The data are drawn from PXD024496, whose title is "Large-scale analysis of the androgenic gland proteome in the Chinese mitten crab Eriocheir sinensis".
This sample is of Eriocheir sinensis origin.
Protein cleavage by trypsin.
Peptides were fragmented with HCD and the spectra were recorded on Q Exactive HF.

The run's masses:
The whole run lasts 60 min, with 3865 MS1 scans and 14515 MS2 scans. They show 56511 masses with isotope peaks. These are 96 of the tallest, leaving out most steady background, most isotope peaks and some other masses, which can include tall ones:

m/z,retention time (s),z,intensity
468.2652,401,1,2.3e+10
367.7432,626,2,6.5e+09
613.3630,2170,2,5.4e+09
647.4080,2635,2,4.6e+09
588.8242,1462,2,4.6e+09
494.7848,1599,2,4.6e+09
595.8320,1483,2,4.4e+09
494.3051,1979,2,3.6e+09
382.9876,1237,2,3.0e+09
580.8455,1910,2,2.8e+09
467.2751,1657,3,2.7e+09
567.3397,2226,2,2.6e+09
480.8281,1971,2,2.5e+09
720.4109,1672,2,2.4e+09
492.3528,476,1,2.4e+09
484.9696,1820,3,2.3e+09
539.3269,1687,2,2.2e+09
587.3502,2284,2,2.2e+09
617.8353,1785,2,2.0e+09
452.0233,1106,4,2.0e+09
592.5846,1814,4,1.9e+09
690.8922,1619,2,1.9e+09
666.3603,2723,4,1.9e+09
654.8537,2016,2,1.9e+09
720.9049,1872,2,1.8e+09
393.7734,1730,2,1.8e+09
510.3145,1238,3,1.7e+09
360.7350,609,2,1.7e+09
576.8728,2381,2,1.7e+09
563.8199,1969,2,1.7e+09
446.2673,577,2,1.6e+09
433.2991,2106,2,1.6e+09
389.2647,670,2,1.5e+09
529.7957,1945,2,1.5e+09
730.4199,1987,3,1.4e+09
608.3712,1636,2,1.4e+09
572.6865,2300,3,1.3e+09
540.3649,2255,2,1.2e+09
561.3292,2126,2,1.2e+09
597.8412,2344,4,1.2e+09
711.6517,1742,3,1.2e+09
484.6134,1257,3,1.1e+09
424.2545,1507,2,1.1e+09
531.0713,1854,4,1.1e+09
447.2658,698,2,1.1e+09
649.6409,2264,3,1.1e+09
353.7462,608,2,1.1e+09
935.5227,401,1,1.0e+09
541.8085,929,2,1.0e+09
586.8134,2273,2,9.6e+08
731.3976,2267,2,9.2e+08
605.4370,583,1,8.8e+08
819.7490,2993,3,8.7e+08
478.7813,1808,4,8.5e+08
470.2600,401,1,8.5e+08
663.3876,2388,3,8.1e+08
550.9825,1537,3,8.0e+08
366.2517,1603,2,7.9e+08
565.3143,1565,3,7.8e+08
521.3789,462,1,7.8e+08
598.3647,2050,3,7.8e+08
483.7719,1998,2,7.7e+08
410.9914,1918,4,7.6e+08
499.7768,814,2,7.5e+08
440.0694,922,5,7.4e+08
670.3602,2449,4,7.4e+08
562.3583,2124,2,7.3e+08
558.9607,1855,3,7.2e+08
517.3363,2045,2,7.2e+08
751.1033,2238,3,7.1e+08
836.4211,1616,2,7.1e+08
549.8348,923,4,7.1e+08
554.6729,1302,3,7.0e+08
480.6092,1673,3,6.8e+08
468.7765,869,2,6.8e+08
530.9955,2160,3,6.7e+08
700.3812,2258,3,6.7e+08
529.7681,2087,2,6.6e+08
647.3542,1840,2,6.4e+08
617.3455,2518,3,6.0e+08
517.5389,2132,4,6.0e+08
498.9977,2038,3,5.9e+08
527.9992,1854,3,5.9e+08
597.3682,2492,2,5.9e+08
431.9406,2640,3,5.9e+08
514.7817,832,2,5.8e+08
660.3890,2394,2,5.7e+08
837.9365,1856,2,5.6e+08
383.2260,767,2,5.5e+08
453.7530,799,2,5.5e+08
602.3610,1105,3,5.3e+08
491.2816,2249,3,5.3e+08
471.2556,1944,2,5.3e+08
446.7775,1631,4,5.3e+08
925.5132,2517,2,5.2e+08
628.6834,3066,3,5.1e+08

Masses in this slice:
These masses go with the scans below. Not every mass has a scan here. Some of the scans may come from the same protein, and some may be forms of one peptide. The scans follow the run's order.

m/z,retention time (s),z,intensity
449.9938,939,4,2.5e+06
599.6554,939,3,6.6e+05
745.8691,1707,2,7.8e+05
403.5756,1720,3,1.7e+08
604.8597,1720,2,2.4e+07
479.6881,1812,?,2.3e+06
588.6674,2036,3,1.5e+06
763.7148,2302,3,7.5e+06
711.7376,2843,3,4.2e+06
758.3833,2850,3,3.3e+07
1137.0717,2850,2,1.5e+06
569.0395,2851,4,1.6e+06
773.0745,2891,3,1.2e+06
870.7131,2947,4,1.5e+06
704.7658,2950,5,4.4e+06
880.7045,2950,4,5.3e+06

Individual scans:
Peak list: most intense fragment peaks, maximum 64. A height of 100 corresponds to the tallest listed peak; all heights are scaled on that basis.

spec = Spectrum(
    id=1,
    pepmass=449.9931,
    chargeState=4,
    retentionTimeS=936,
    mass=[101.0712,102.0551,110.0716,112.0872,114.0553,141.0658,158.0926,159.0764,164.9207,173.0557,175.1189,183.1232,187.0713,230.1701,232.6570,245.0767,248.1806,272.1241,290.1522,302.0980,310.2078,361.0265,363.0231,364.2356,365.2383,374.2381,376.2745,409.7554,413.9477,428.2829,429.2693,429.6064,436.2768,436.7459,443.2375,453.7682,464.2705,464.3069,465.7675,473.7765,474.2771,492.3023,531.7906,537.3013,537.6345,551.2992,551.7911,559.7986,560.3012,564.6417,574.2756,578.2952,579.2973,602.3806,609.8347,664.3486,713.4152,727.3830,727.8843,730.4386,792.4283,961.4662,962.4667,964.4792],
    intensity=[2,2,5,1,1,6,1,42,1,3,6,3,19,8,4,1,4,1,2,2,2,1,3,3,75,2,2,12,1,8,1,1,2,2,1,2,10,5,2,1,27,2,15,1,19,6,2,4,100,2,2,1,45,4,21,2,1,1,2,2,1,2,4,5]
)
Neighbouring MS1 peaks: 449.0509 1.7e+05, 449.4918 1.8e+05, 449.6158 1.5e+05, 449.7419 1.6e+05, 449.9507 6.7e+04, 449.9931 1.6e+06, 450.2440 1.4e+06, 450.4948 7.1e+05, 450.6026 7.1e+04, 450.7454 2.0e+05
Fragment annotation: y8^2+ at 560.3012, b3 at 579.2973, y6^2+ at 474.2771, y9^2+ at 609.8347, y7^2+ at 531.7906, y5^2+ at 409.7554, tag ion at 230.1701, y1 at 175.1189, a3 at 551.2992, y3-17 at 602.3806, GD internal at 173.0557, GDE internal at 302.0980, y4^2+ at 374.2381, y4-17 at 730.4386, immonium E at 102.0551, y8-17^2+ at 551.7911, immonium Q at 101.0712, y6-17^2+ at 465.7675, y3^2+ at 310.2078, DE internal at 245.0767, y1-17 at 158.0926, VGD internal at 272.1241, immonium R-17 at 112.0872
Assignment: (tmt)-DAYVGDEAQSK(tmt)R - confident, 99%
Protein: Skeletal muscle actin 1 (ActSK1, A0A0B5J9E4, Eriocheir sinensis)

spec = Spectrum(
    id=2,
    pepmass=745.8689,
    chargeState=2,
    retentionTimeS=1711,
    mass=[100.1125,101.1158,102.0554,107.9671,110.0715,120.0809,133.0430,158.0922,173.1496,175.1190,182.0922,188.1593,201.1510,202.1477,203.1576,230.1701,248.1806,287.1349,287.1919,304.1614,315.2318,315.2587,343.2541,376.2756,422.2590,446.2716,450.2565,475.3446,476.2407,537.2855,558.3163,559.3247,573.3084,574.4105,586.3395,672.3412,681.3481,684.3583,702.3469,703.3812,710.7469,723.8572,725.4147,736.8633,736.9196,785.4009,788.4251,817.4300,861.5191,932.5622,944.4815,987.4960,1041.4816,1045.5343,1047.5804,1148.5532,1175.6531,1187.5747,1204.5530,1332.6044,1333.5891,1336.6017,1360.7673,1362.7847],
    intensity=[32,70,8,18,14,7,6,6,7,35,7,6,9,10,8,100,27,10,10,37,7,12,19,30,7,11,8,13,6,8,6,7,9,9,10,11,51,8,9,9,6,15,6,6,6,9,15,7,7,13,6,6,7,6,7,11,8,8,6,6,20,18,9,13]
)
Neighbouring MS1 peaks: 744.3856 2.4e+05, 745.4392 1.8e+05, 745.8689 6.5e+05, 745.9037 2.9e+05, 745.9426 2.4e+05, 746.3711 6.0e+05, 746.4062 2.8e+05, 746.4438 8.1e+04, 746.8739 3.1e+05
Fragment annotation: tag ion at 230.1701, y2 at 304.1614, b10^2+ at 672.3412, b1 at 287.1919, y2-17 at 287.1349, b5 at 785.4009, b3 at 537.2855, b2 at 450.2565, immonium E at 102.0554, b4 at 684.3583, b9 at 1187.5747, immonium F at 120.0809, y9 at 1041.4816, a2 at 422.2590, b7 at 987.4960, prec-18^2+ at 736.8633, y10 at 1204.5530
Assignment: (tmt)-GYSFTTTAERE - confident, 99%
Protein: Skeletal muscle actin 1 (ActSK1, A0A0B5J9E4, Eriocheir sinensis)

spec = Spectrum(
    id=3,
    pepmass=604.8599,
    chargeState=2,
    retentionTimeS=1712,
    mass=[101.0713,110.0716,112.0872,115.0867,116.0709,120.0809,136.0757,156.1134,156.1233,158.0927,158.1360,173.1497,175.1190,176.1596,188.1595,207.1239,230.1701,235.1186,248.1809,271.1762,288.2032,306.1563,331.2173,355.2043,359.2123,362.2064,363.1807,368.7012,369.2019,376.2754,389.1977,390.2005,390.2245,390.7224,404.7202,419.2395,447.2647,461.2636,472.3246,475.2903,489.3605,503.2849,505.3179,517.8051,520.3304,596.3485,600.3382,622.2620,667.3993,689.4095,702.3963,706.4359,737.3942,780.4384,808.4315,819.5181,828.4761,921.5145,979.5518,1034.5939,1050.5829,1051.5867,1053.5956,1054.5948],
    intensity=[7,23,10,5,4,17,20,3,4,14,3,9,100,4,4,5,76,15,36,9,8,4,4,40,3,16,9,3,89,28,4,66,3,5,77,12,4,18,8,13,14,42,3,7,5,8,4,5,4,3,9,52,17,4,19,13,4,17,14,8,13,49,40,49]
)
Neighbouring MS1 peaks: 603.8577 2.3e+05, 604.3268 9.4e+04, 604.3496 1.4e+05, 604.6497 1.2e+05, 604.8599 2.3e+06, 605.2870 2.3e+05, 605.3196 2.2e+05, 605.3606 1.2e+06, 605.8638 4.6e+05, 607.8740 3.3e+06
Fragment annotation: y1 at 175.1190, b4^2+ at 369.2019, b5^2+ at 404.7202, tag ion at 230.1701, b1 at 390.2005, y6 at 706.4359, b2 at 503.2849, immonium H at 110.0716, b5 at 808.4315, b6^2+ at 461.2636, b6 at 921.5145, b4 at 737.3942, a1 at 362.2064, PH internal at 235.1186, y1-17 at 158.0927, a2 at 475.2903, y7 at 819.5181, LPHA internal at 419.2395, immonium R-17 at 112.0872, y2-17 at 271.1762, y4 at 472.3246, y2 at 288.2032, b7 at 1034.5939, prec-17^2+ at 596.3485, b7^2+ at 517.8051, PH-28 internal at 207.1239, b3 at 600.3382, PHA internal at 306.1563, a5 at 780.4384, y6-17 at 689.4095
Assignment: (tmt)-C(cam)LPHAILR - confident, 99%
Protein: Skeletal muscle actin 1 (ActSK1, A0A0B5J9E4, Eriocheir sinensis)

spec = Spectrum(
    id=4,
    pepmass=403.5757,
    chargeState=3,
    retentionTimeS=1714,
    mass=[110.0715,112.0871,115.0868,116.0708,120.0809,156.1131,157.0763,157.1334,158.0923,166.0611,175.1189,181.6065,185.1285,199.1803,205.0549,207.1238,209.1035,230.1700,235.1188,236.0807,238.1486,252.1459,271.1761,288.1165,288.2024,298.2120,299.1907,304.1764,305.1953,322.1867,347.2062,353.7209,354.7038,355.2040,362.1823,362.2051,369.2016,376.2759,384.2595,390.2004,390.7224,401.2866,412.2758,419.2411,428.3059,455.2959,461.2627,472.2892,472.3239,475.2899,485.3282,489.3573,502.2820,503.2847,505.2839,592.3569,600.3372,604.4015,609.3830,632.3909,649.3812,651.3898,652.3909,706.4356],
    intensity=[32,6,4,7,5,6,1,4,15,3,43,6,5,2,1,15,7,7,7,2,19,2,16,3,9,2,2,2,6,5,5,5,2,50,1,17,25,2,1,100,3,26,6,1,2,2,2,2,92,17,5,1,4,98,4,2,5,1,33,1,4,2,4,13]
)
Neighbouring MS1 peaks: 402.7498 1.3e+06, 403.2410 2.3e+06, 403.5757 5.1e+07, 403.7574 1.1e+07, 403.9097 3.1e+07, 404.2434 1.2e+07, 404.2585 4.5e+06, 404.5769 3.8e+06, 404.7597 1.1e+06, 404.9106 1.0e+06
Same neutral mass as scan 3, in a different charge state and at about the same time. Recurring here: that scan's b2, b3, b4^2+, b6^2+, y1, y2, y4 and y6.
Fragment annotation: b1 at 390.2004, b2 at 503.2847, y4 at 472.3239, y1 at 175.1189, y5 at 609.3830, immonium H at 110.0715, y3 at 401.2866, b4^2+ at 369.2016, a2 at 475.2899, a1 at 362.2051, y2-17 at 271.1761, y1-17 at 158.0923, PH-28 internal at 207.1238, y6 at 706.4356, y2 at 288.2024, HA internal at 209.1035, tag ion at 230.1700, PH internal at 235.1188, y5^2+ at 305.1953, immonium R-17 at 112.0871, AI internal at 185.1285, y6^2+ at 353.7209, b3 at 600.3372, HAI internal at 322.1867, AI-28 internal at 157.1334, AIL internal at 298.2120, y5-17 at 592.3569, y4-17 at 455.2959, b6^2+ at 461.2627, y3-17 at 384.2595, LPHA internal at 419.2411
Assignment: (tmt)-C(cam)LPHAILR - confident, 99%
Protein: Skeletal muscle actin 1 (ActSK1, A0A0B5J9E4, Eriocheir sinensis)

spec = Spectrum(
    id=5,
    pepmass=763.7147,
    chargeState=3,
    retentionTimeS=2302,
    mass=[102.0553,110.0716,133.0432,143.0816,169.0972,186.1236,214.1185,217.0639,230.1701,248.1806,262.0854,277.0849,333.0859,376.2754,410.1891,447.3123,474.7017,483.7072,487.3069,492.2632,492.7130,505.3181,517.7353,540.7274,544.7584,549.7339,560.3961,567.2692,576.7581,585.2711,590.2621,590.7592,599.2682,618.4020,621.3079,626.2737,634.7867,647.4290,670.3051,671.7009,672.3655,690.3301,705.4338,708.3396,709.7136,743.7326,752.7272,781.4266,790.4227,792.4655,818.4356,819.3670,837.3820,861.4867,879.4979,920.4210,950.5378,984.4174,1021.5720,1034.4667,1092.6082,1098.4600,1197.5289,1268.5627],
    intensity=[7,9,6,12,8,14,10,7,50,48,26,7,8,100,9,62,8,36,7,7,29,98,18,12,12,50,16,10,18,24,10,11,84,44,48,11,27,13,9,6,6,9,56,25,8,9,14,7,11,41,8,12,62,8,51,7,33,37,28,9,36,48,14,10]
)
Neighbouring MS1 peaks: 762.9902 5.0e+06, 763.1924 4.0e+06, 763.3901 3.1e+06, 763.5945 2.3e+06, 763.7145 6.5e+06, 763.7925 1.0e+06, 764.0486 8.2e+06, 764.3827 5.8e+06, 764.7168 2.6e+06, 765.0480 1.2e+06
Fragment annotation: y1 at 376.2754, y2 at 505.3181, b5 at 837.3820, y4 at 705.4338, y6 at 879.4979, tag ion at 230.1701, b3 at 621.3079, b7 at 1098.4600, y3 at 618.4020, y5 at 792.4655, b6 at 984.4174, y9 at 1092.6082, y7 at 950.5378, y8 at 1021.5720, M(ox)N internal at 262.0854, b4 at 708.3396, NV-28 internal at 186.1236, b8 at 1197.5289, AA internal at 143.0816, b5-18 at 819.3670, b9 at 1268.5627, NV internal at 214.1185, b7-64 at 1034.4667, b4-18 at 690.3301, y6-18 at 861.4867, b2 at 492.2632, y2-18 at 487.3069, immonium E at 102.0553, b6-64 at 920.4210, EM(ox) internal at 277.0849
Assignment: (tmt)-DFESEM(ox)NVAAASSSLEK(tmt) - confident, 99%
Protein: Skeletal muscle actin 1 (ActSK1, A0A0B5J9E4, Eriocheir sinensis)

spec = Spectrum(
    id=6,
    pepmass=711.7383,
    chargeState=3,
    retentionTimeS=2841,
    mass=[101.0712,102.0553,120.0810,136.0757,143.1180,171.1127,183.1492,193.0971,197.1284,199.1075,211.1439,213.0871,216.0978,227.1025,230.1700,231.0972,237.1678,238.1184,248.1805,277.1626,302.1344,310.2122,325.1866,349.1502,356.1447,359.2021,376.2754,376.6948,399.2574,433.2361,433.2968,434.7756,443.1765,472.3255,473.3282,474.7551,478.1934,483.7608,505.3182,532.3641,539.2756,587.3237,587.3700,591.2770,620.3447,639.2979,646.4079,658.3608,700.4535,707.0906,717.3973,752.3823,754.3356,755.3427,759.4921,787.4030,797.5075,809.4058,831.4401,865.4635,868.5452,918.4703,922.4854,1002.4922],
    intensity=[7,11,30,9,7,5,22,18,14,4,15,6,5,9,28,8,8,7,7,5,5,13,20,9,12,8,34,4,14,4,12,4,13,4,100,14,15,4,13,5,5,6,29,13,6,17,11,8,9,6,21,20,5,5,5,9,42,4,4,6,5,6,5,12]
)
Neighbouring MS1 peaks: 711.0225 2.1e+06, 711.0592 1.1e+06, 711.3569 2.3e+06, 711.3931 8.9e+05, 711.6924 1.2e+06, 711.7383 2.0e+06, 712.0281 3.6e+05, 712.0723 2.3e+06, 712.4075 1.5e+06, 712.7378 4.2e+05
Fragment annotation: y2 at 473.3282, y5 at 797.5075, y1 at 376.2754, y3 at 587.3700, tag ion at 230.1700, PLN internal at 325.1866, PEESPV internal at 639.2979, y5^2+ at 399.2574, PVL internal at 310.2122, PEES internal at 443.1765, PEE internal at 356.1447, immonium E at 102.0553, y4 at 700.4535, y2^2+ at 237.1678, a2 at 143.1180, y6 at 868.5452, TEA internal at 302.1344, b2 at 171.1127, b9 at 922.4854, b8 at 809.4058, y6^2+ at 434.7756
Assignment: VAPEESPVLLTEAPLNPK(tmt) - confident, 99%
Protein: Skeletal muscle actin 1 (ActSK1, A0A0B5J9E4, Eriocheir sinensis)

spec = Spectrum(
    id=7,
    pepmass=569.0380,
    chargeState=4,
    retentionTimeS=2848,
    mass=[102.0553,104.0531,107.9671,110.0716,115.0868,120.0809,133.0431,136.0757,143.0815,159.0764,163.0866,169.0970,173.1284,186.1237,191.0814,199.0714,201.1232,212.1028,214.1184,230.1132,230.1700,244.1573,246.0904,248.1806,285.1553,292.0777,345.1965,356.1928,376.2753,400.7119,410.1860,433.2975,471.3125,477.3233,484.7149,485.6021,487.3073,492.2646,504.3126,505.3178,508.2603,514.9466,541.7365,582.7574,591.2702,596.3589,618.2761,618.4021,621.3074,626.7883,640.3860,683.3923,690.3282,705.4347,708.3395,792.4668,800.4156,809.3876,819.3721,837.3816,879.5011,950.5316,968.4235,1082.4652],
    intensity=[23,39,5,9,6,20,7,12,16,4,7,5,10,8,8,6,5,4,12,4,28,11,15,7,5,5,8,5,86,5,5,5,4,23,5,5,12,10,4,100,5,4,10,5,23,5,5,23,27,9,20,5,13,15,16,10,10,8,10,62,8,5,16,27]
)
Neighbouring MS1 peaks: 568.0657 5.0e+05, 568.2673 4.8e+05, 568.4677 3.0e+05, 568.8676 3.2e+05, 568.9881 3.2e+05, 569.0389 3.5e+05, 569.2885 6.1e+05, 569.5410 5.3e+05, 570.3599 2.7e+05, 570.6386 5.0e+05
Relative to scan 5, this peptide measures about 16.00 Da lighter. Recurring here: that scan's b5, y1, y2, y3, y4, y5, y6 and y7. Moved by the same mass: scan 5's b6 to 968.4235, b7 to 1082.4652.
Fragment annotation: y2 at 505.3178, y1 at 376.2753, b5 at 837.3816, immonium M at 104.0531, tag ion at 230.1700, b3 at 621.3074, b7 at 1082.4652, y3 at 618.4021, immonium E at 102.0553, immonium F at 120.0809, b6 at 968.4235, AA internal at 143.0815, b4 at 708.3395, y4 at 705.4347, MN internal at 246.0904, b4-18 at 690.3282, y2-18 at 487.3073, NV internal at 214.1184, y2-18^2+ at 244.1573, SL-28 internal at 173.1284, b2 at 492.2646, y5 at 792.4668, b5-18 at 819.3721, NV-28 internal at 186.1237, a5 at 809.3876, y6 at 879.5011, b1 at 345.1965, AA-28 internal at 115.0868, NVA internal at 285.1553, y7 at 950.5316, SL internal at 201.1232, NVAA internal at 356.1928, AS internal at 159.0764, AAS-18 internal at 212.1028, AAS internal at 230.1132
Assignment: (tmt)-DFESEMNVAAASSSLEK(tmt) - confident, 99%
Protein: Skeletal muscle actin 1 (ActSK1, A0A0B5J9E4, Eriocheir sinensis)

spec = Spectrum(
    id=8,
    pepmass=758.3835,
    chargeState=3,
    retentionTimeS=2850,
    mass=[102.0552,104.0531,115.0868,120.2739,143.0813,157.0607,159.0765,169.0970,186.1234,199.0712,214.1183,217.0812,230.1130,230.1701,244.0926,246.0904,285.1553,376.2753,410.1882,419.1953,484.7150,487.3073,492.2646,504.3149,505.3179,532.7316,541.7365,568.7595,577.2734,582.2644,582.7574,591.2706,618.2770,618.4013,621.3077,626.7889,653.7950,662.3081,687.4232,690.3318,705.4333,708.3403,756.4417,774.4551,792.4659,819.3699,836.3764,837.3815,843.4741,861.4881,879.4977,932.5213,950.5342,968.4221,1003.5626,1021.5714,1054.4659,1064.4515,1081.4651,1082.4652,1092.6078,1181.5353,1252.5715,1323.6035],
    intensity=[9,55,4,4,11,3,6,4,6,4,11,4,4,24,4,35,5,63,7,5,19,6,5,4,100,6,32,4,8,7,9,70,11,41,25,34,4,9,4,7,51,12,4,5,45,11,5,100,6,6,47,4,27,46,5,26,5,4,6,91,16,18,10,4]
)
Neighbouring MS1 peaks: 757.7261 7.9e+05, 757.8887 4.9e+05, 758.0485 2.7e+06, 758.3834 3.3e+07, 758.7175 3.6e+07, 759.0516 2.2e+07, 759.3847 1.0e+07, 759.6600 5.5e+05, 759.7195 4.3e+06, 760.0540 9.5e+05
Same neutral mass as scan 7, in a different charge state and at about the same time. The peaks in common include scan 7's b7, y1, y2, y3, y4, y5, y6 and y7.
Fragment annotation: b5 at 837.3815, y2 at 505.3179, b7 at 1082.4652, y1 at 376.2753, immonium M at 104.0531, y4 at 705.4333, y6 at 879.4977, b6 at 968.4221, y5 at 792.4659, y3 at 618.4013, MN internal at 246.0904, y7 at 950.5342, y8 at 1021.5714, b3 at 621.3077, tag ion at 230.1701, b8 at 1181.5353, y9 at 1092.6078, b4 at 708.3403, b5-18 at 819.3699, NV internal at 214.1183, AA internal at 143.0813, b9 at 1252.5715, immonium E at 102.0552, b4-18 at 690.3318, NV-28 internal at 186.1234, y2-18 at 487.3073, y6-18 at 861.4881, AS internal at 159.0765, y5-18 at 774.4551, y8-18 at 1003.5626, a7 at 1054.4659, NVA internal at 285.1553, b2 at 492.2646, AAS internal at 230.1130, b10 at 1323.6035, y4-18 at 687.4232, y7-18 at 932.5213, AA-28 internal at 115.0868, b7-18 at 1064.4515, ES-18 internal at 199.0712, ES internal at 217.0812
Assignment: (tmt)-DFESEMNVAAASSSLEK(tmt) - confident, 99%
Protein: Skeletal muscle actin 1 (ActSK1, A0A0B5J9E4, Eriocheir sinensis)

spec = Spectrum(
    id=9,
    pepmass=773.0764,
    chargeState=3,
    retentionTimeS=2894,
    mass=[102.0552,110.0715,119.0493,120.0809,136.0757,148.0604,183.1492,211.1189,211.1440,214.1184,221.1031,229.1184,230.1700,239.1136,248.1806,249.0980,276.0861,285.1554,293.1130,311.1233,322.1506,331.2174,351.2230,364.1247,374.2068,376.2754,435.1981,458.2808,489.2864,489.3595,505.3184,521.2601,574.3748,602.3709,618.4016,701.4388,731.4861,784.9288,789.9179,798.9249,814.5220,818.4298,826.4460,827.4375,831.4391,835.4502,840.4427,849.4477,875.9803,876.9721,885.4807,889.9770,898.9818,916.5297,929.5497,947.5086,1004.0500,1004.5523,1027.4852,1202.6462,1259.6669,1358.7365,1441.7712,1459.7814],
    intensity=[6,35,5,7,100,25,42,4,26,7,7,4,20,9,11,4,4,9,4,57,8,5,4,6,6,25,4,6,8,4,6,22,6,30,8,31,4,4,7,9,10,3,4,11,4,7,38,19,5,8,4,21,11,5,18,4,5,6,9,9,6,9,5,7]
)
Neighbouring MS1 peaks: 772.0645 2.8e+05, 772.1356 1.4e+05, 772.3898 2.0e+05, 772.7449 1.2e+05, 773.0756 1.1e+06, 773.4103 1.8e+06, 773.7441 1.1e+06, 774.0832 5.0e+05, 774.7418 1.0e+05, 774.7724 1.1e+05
Fragment annotation: immonium Y at 136.0757, y2 at 311.1233, PI-28 internal at 183.1492, b15-18^2+ at 840.4427, immonium H at 110.0715, b5 at 701.4388, b4 at 602.3709, PI internal at 211.1440, y1 at 148.0604, y4 at 521.2601, b16-18^2+ at 889.9770, tag ion at 230.1700, b15^2+ at 849.4477, b7 at 929.5497, b16^2+ at 898.9818, b6 at 814.5220, b14^2+ at 798.9249, b10 at 1202.6462, b12 at 1358.7365, TH internal at 239.1136, b3 at 489.2864, TH-18 internal at 221.1031, b13 at 1459.7814, b14-18^2+ at 789.9179, a4 at 574.3748, b18^2+ M+1 at 1004.5523, immonium E at 102.0552, PIY internal at 374.2068, b11 at 1259.6669, b1 at 331.2174, b18^2+ at 1004.0500, b13-18 at 1441.7712, TH-28 internal at 211.1189, LD internal at 229.1184, b17^2+ at 947.5086, y2-18 at 293.1130
Assignment: (tmt)-TTGIVLDTGDGVTHTVPIYE - confident, 99%
Protein: Skeletal muscle actin 1 (ActSK1, A0A0B5J9E4, Eriocheir sinensis)

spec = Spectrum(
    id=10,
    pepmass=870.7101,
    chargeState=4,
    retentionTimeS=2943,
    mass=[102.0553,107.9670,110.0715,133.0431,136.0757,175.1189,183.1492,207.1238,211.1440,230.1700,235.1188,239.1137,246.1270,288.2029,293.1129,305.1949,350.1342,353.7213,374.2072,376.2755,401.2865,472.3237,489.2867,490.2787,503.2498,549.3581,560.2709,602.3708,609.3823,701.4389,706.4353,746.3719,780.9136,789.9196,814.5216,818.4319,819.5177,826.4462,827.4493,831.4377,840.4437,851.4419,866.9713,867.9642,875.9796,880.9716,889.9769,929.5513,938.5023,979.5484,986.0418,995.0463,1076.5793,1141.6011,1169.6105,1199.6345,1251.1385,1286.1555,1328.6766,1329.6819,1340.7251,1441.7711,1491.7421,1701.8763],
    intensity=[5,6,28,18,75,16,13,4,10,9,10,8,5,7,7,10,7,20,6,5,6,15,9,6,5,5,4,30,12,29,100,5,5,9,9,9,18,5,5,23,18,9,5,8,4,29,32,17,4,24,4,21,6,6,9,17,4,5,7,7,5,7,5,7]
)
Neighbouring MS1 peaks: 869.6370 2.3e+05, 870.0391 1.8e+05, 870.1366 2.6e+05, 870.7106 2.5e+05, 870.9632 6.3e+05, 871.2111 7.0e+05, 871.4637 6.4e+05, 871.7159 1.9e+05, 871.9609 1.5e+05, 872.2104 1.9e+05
Compared with scan 9, the neutral mass is about 1162.60 Da heavier. Shared peaks include that scan's b3, b4, b5, b6 and b7.
Fragment annotation: y6 at 706.4353, immonium Y at 136.0757, b16^2+ at 889.9769, b4 at 602.3708, b5 at 701.4389, b16-18^2+ at 880.9716, immonium H at 110.0715, y8 at 979.5484, b15-18^2+ at 831.4377, b18^2+ at 995.0463, y6^2+ at 353.7213, b15^2+ at 840.4437, immonium C(cam) at 133.0431, y7 at 819.5177, b7 at 929.5513, y10 at 1199.6345, y1 at 175.1189, y4 at 472.3237, PI-28 internal at 183.1492, y5 at 609.3823, PH internal at 235.1188, y5^2+ at 305.1949, PI internal at 211.1440, b6 at 814.5216, b3 at 489.2867, b14^2+ at 789.9196, b21^2+ at 1169.6105, tag ion at 230.1700, y14^2+ at 851.4419, TH internal at 239.1137, YEG internal at 350.1342, b13 at 1441.7711, y2 at 288.2029, y14 at 1701.8763, YE internal at 293.1129, y11 M+1 at 1329.6819, y11 at 1328.6766, y3 at 401.2865, PIY internal at 374.2072, b19^2+ at 1076.5793, y8^2+ at 490.2787, b14-18^2+ at 780.9136, immonium E at 102.0553, y12 at 1491.7421, PIYE internal at 503.2498, y12^2+ at 746.3719, b12 at 1340.7251, b17^2+ at 938.5023, b22^2+ at 1251.1385, PH-28 internal at 207.1238, PIYEG internal at 560.2709, b18-18^2+ at 986.0418
Assignment: (tmt)-TTGIVLDTGD(-h2o)GVTHTVPIYEGYC(cam)LPHAILR - leaning, 75%; else (tmt)-TTGIVLDT(-h2o)GDGVTHTVPIYEGYC(cam)LPHAILR - doubtful, 5%; else another sequence or form - doubtful, 20%
These differ only in where the modification sits.
Protein: Skeletal muscle actin 1 (ActSK1, A0A0B5J9E4, Eriocheir sinensis), if the peptide is right

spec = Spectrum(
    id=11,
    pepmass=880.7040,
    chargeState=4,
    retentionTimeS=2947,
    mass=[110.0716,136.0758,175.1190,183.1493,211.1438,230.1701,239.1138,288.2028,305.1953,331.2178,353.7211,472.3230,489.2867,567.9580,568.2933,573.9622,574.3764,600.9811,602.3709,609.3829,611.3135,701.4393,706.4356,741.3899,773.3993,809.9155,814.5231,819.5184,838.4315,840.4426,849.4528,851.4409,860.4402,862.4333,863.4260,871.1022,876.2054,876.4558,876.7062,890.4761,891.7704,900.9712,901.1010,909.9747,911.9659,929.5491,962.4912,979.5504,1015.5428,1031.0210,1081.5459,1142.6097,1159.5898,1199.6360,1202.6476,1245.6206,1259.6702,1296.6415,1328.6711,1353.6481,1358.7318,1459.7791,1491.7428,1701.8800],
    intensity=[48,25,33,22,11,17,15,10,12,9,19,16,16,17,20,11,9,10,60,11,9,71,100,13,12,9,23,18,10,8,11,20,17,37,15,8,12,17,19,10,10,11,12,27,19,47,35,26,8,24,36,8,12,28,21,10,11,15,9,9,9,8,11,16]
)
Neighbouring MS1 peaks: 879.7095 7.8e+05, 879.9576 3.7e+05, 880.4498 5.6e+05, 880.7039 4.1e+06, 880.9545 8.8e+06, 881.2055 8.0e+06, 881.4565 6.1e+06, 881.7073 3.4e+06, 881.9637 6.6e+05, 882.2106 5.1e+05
Fragment annotation: no assignments
Assignment: no confident match

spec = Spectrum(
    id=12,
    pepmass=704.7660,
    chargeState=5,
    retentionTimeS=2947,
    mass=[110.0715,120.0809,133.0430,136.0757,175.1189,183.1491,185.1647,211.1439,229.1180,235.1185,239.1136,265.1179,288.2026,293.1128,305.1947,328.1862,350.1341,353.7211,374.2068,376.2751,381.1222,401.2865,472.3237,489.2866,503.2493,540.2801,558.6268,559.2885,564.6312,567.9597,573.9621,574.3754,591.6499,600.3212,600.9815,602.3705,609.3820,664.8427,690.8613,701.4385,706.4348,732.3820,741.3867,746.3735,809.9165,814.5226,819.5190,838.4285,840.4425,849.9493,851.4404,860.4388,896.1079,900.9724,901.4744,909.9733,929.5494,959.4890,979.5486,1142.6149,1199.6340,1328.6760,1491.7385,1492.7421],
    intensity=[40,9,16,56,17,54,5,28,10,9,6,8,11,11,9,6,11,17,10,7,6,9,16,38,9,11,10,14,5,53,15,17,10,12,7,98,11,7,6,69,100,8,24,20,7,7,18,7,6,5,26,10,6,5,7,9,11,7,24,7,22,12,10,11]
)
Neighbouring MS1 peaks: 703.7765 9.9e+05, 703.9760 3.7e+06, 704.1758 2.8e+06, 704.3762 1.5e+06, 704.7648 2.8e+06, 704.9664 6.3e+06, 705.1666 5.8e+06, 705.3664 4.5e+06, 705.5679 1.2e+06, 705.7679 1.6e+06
Against scan 9, this peptide measures about 1202.59 Da heavier. Shared peaks include that scan's b3, b4, b5, b6 and b7.
Fragment annotation: y6 at 706.4348, b4 at 602.3705, b5 at 701.4385, immonium Y at 136.0757, PI-28 internal at 183.1491, y14^3+ at 567.9597, immonium H at 110.0715, b3 at 489.2866, PI internal at 211.1439, y14^2+ at 851.4404, y8 at 979.5486, y10 at 1199.6340, y12^2+ at 746.3735, y7 at 819.5190, y6^2+ at 353.7211, y1 at 175.1189, a4 at 574.3754, immonium C(cam) at 133.0430, y4 at 472.3237, y11 at 1328.6760, y10^2+ at 600.3212, y5 at 609.3820, b7 at 929.5494, y2 at 288.2026, y12 M+1 at 1492.7421, YEG internal at 350.1341, YE internal at 293.1128, PIY internal at 374.2068, y12 at 1491.7385, b15^2+ at 860.4388, LD internal at 229.1180, PH internal at 235.1185, y3 at 401.2865, b16^2+ at 909.9733, y5^2+ at 305.1947, PIYE internal at 503.2493, YE-28 internal at 265.1179, b14^2+ at 809.9165, y11^2+ at 664.8427, y15^2+ M+1 at 901.4744, y15^3+ at 600.9815, b6 at 814.5226, y9 at 1142.6149, GYC(cam) internal at 381.1222, TH internal at 239.1136, VLD internal at 328.1862, y15^2+ at 900.9724
Assignment: (tmt)-TTGIVLDTGDGVTHTVPIYEGYC(cam)LPHAILR with a sodium ion in place of a proton (+21.982 Da); the site is not settled - fairly confident, 90%
Protein: Skeletal muscle actin 1 (ActSK1, A0A0B5J9E4, Eriocheir sinensis)

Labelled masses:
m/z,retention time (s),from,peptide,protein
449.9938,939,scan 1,(tmt)-DAYVGDEAQSK(tmt)R,ActSK1
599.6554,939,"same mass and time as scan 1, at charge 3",(tmt)-DAYVGDEAQSK(tmt)R,ActSK1
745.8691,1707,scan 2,(tmt)-GYSFTTTAERE,ActSK1
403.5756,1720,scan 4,(tmt)-C(cam)LPHAILR,ActSK1
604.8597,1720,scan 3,(tmt)-C(cam)LPHAILR,ActSK1
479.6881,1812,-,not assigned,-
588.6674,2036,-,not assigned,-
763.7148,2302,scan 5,(tmt)-DFESEM(ox)NVAAASSSLEK(tmt),ActSK1
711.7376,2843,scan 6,VAPEESPVLLTEAPLNPK(tmt),ActSK1
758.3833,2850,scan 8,(tmt)-DFESEMNVAAASSSLEK(tmt),ActSK1
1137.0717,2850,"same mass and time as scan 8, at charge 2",(tmt)-DFESEMNVAAASSSLEK(tmt),ActSK1
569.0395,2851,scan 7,(tmt)-DFESEMNVAAASSSLEK(tmt),ActSK1
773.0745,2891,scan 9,(tmt)-TTGIVLDTGDGVTHTVPIYE,ActSK1
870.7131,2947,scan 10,(tmt)-TTGIVLDTGD(-h2o)GVTHTVPIYEGYC(cam)LPHAILR (uncertain),"ActSK1, if the peptide is right"
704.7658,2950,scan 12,(tmt)-TTGIVLDTGDGVTHTVPIYEGYC(cam)LPHAILR with a sodium ion in place of a proton (+21.982 Da) (unlocalised),ActSK1
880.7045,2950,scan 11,not assigned,-

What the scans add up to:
- Scans 1, 2, 3, 4, 5, 6, 7, 8, 9 and 12: 7 peptides of Skeletal muscle actin 1 (ActSK1, A0A0B5J9E4, Eriocheir sinensis). These scans cover residues 52-63, 97-114, 149-178, 198-208 and 223-239 of its 376 residues. Scan 10 may belong here too.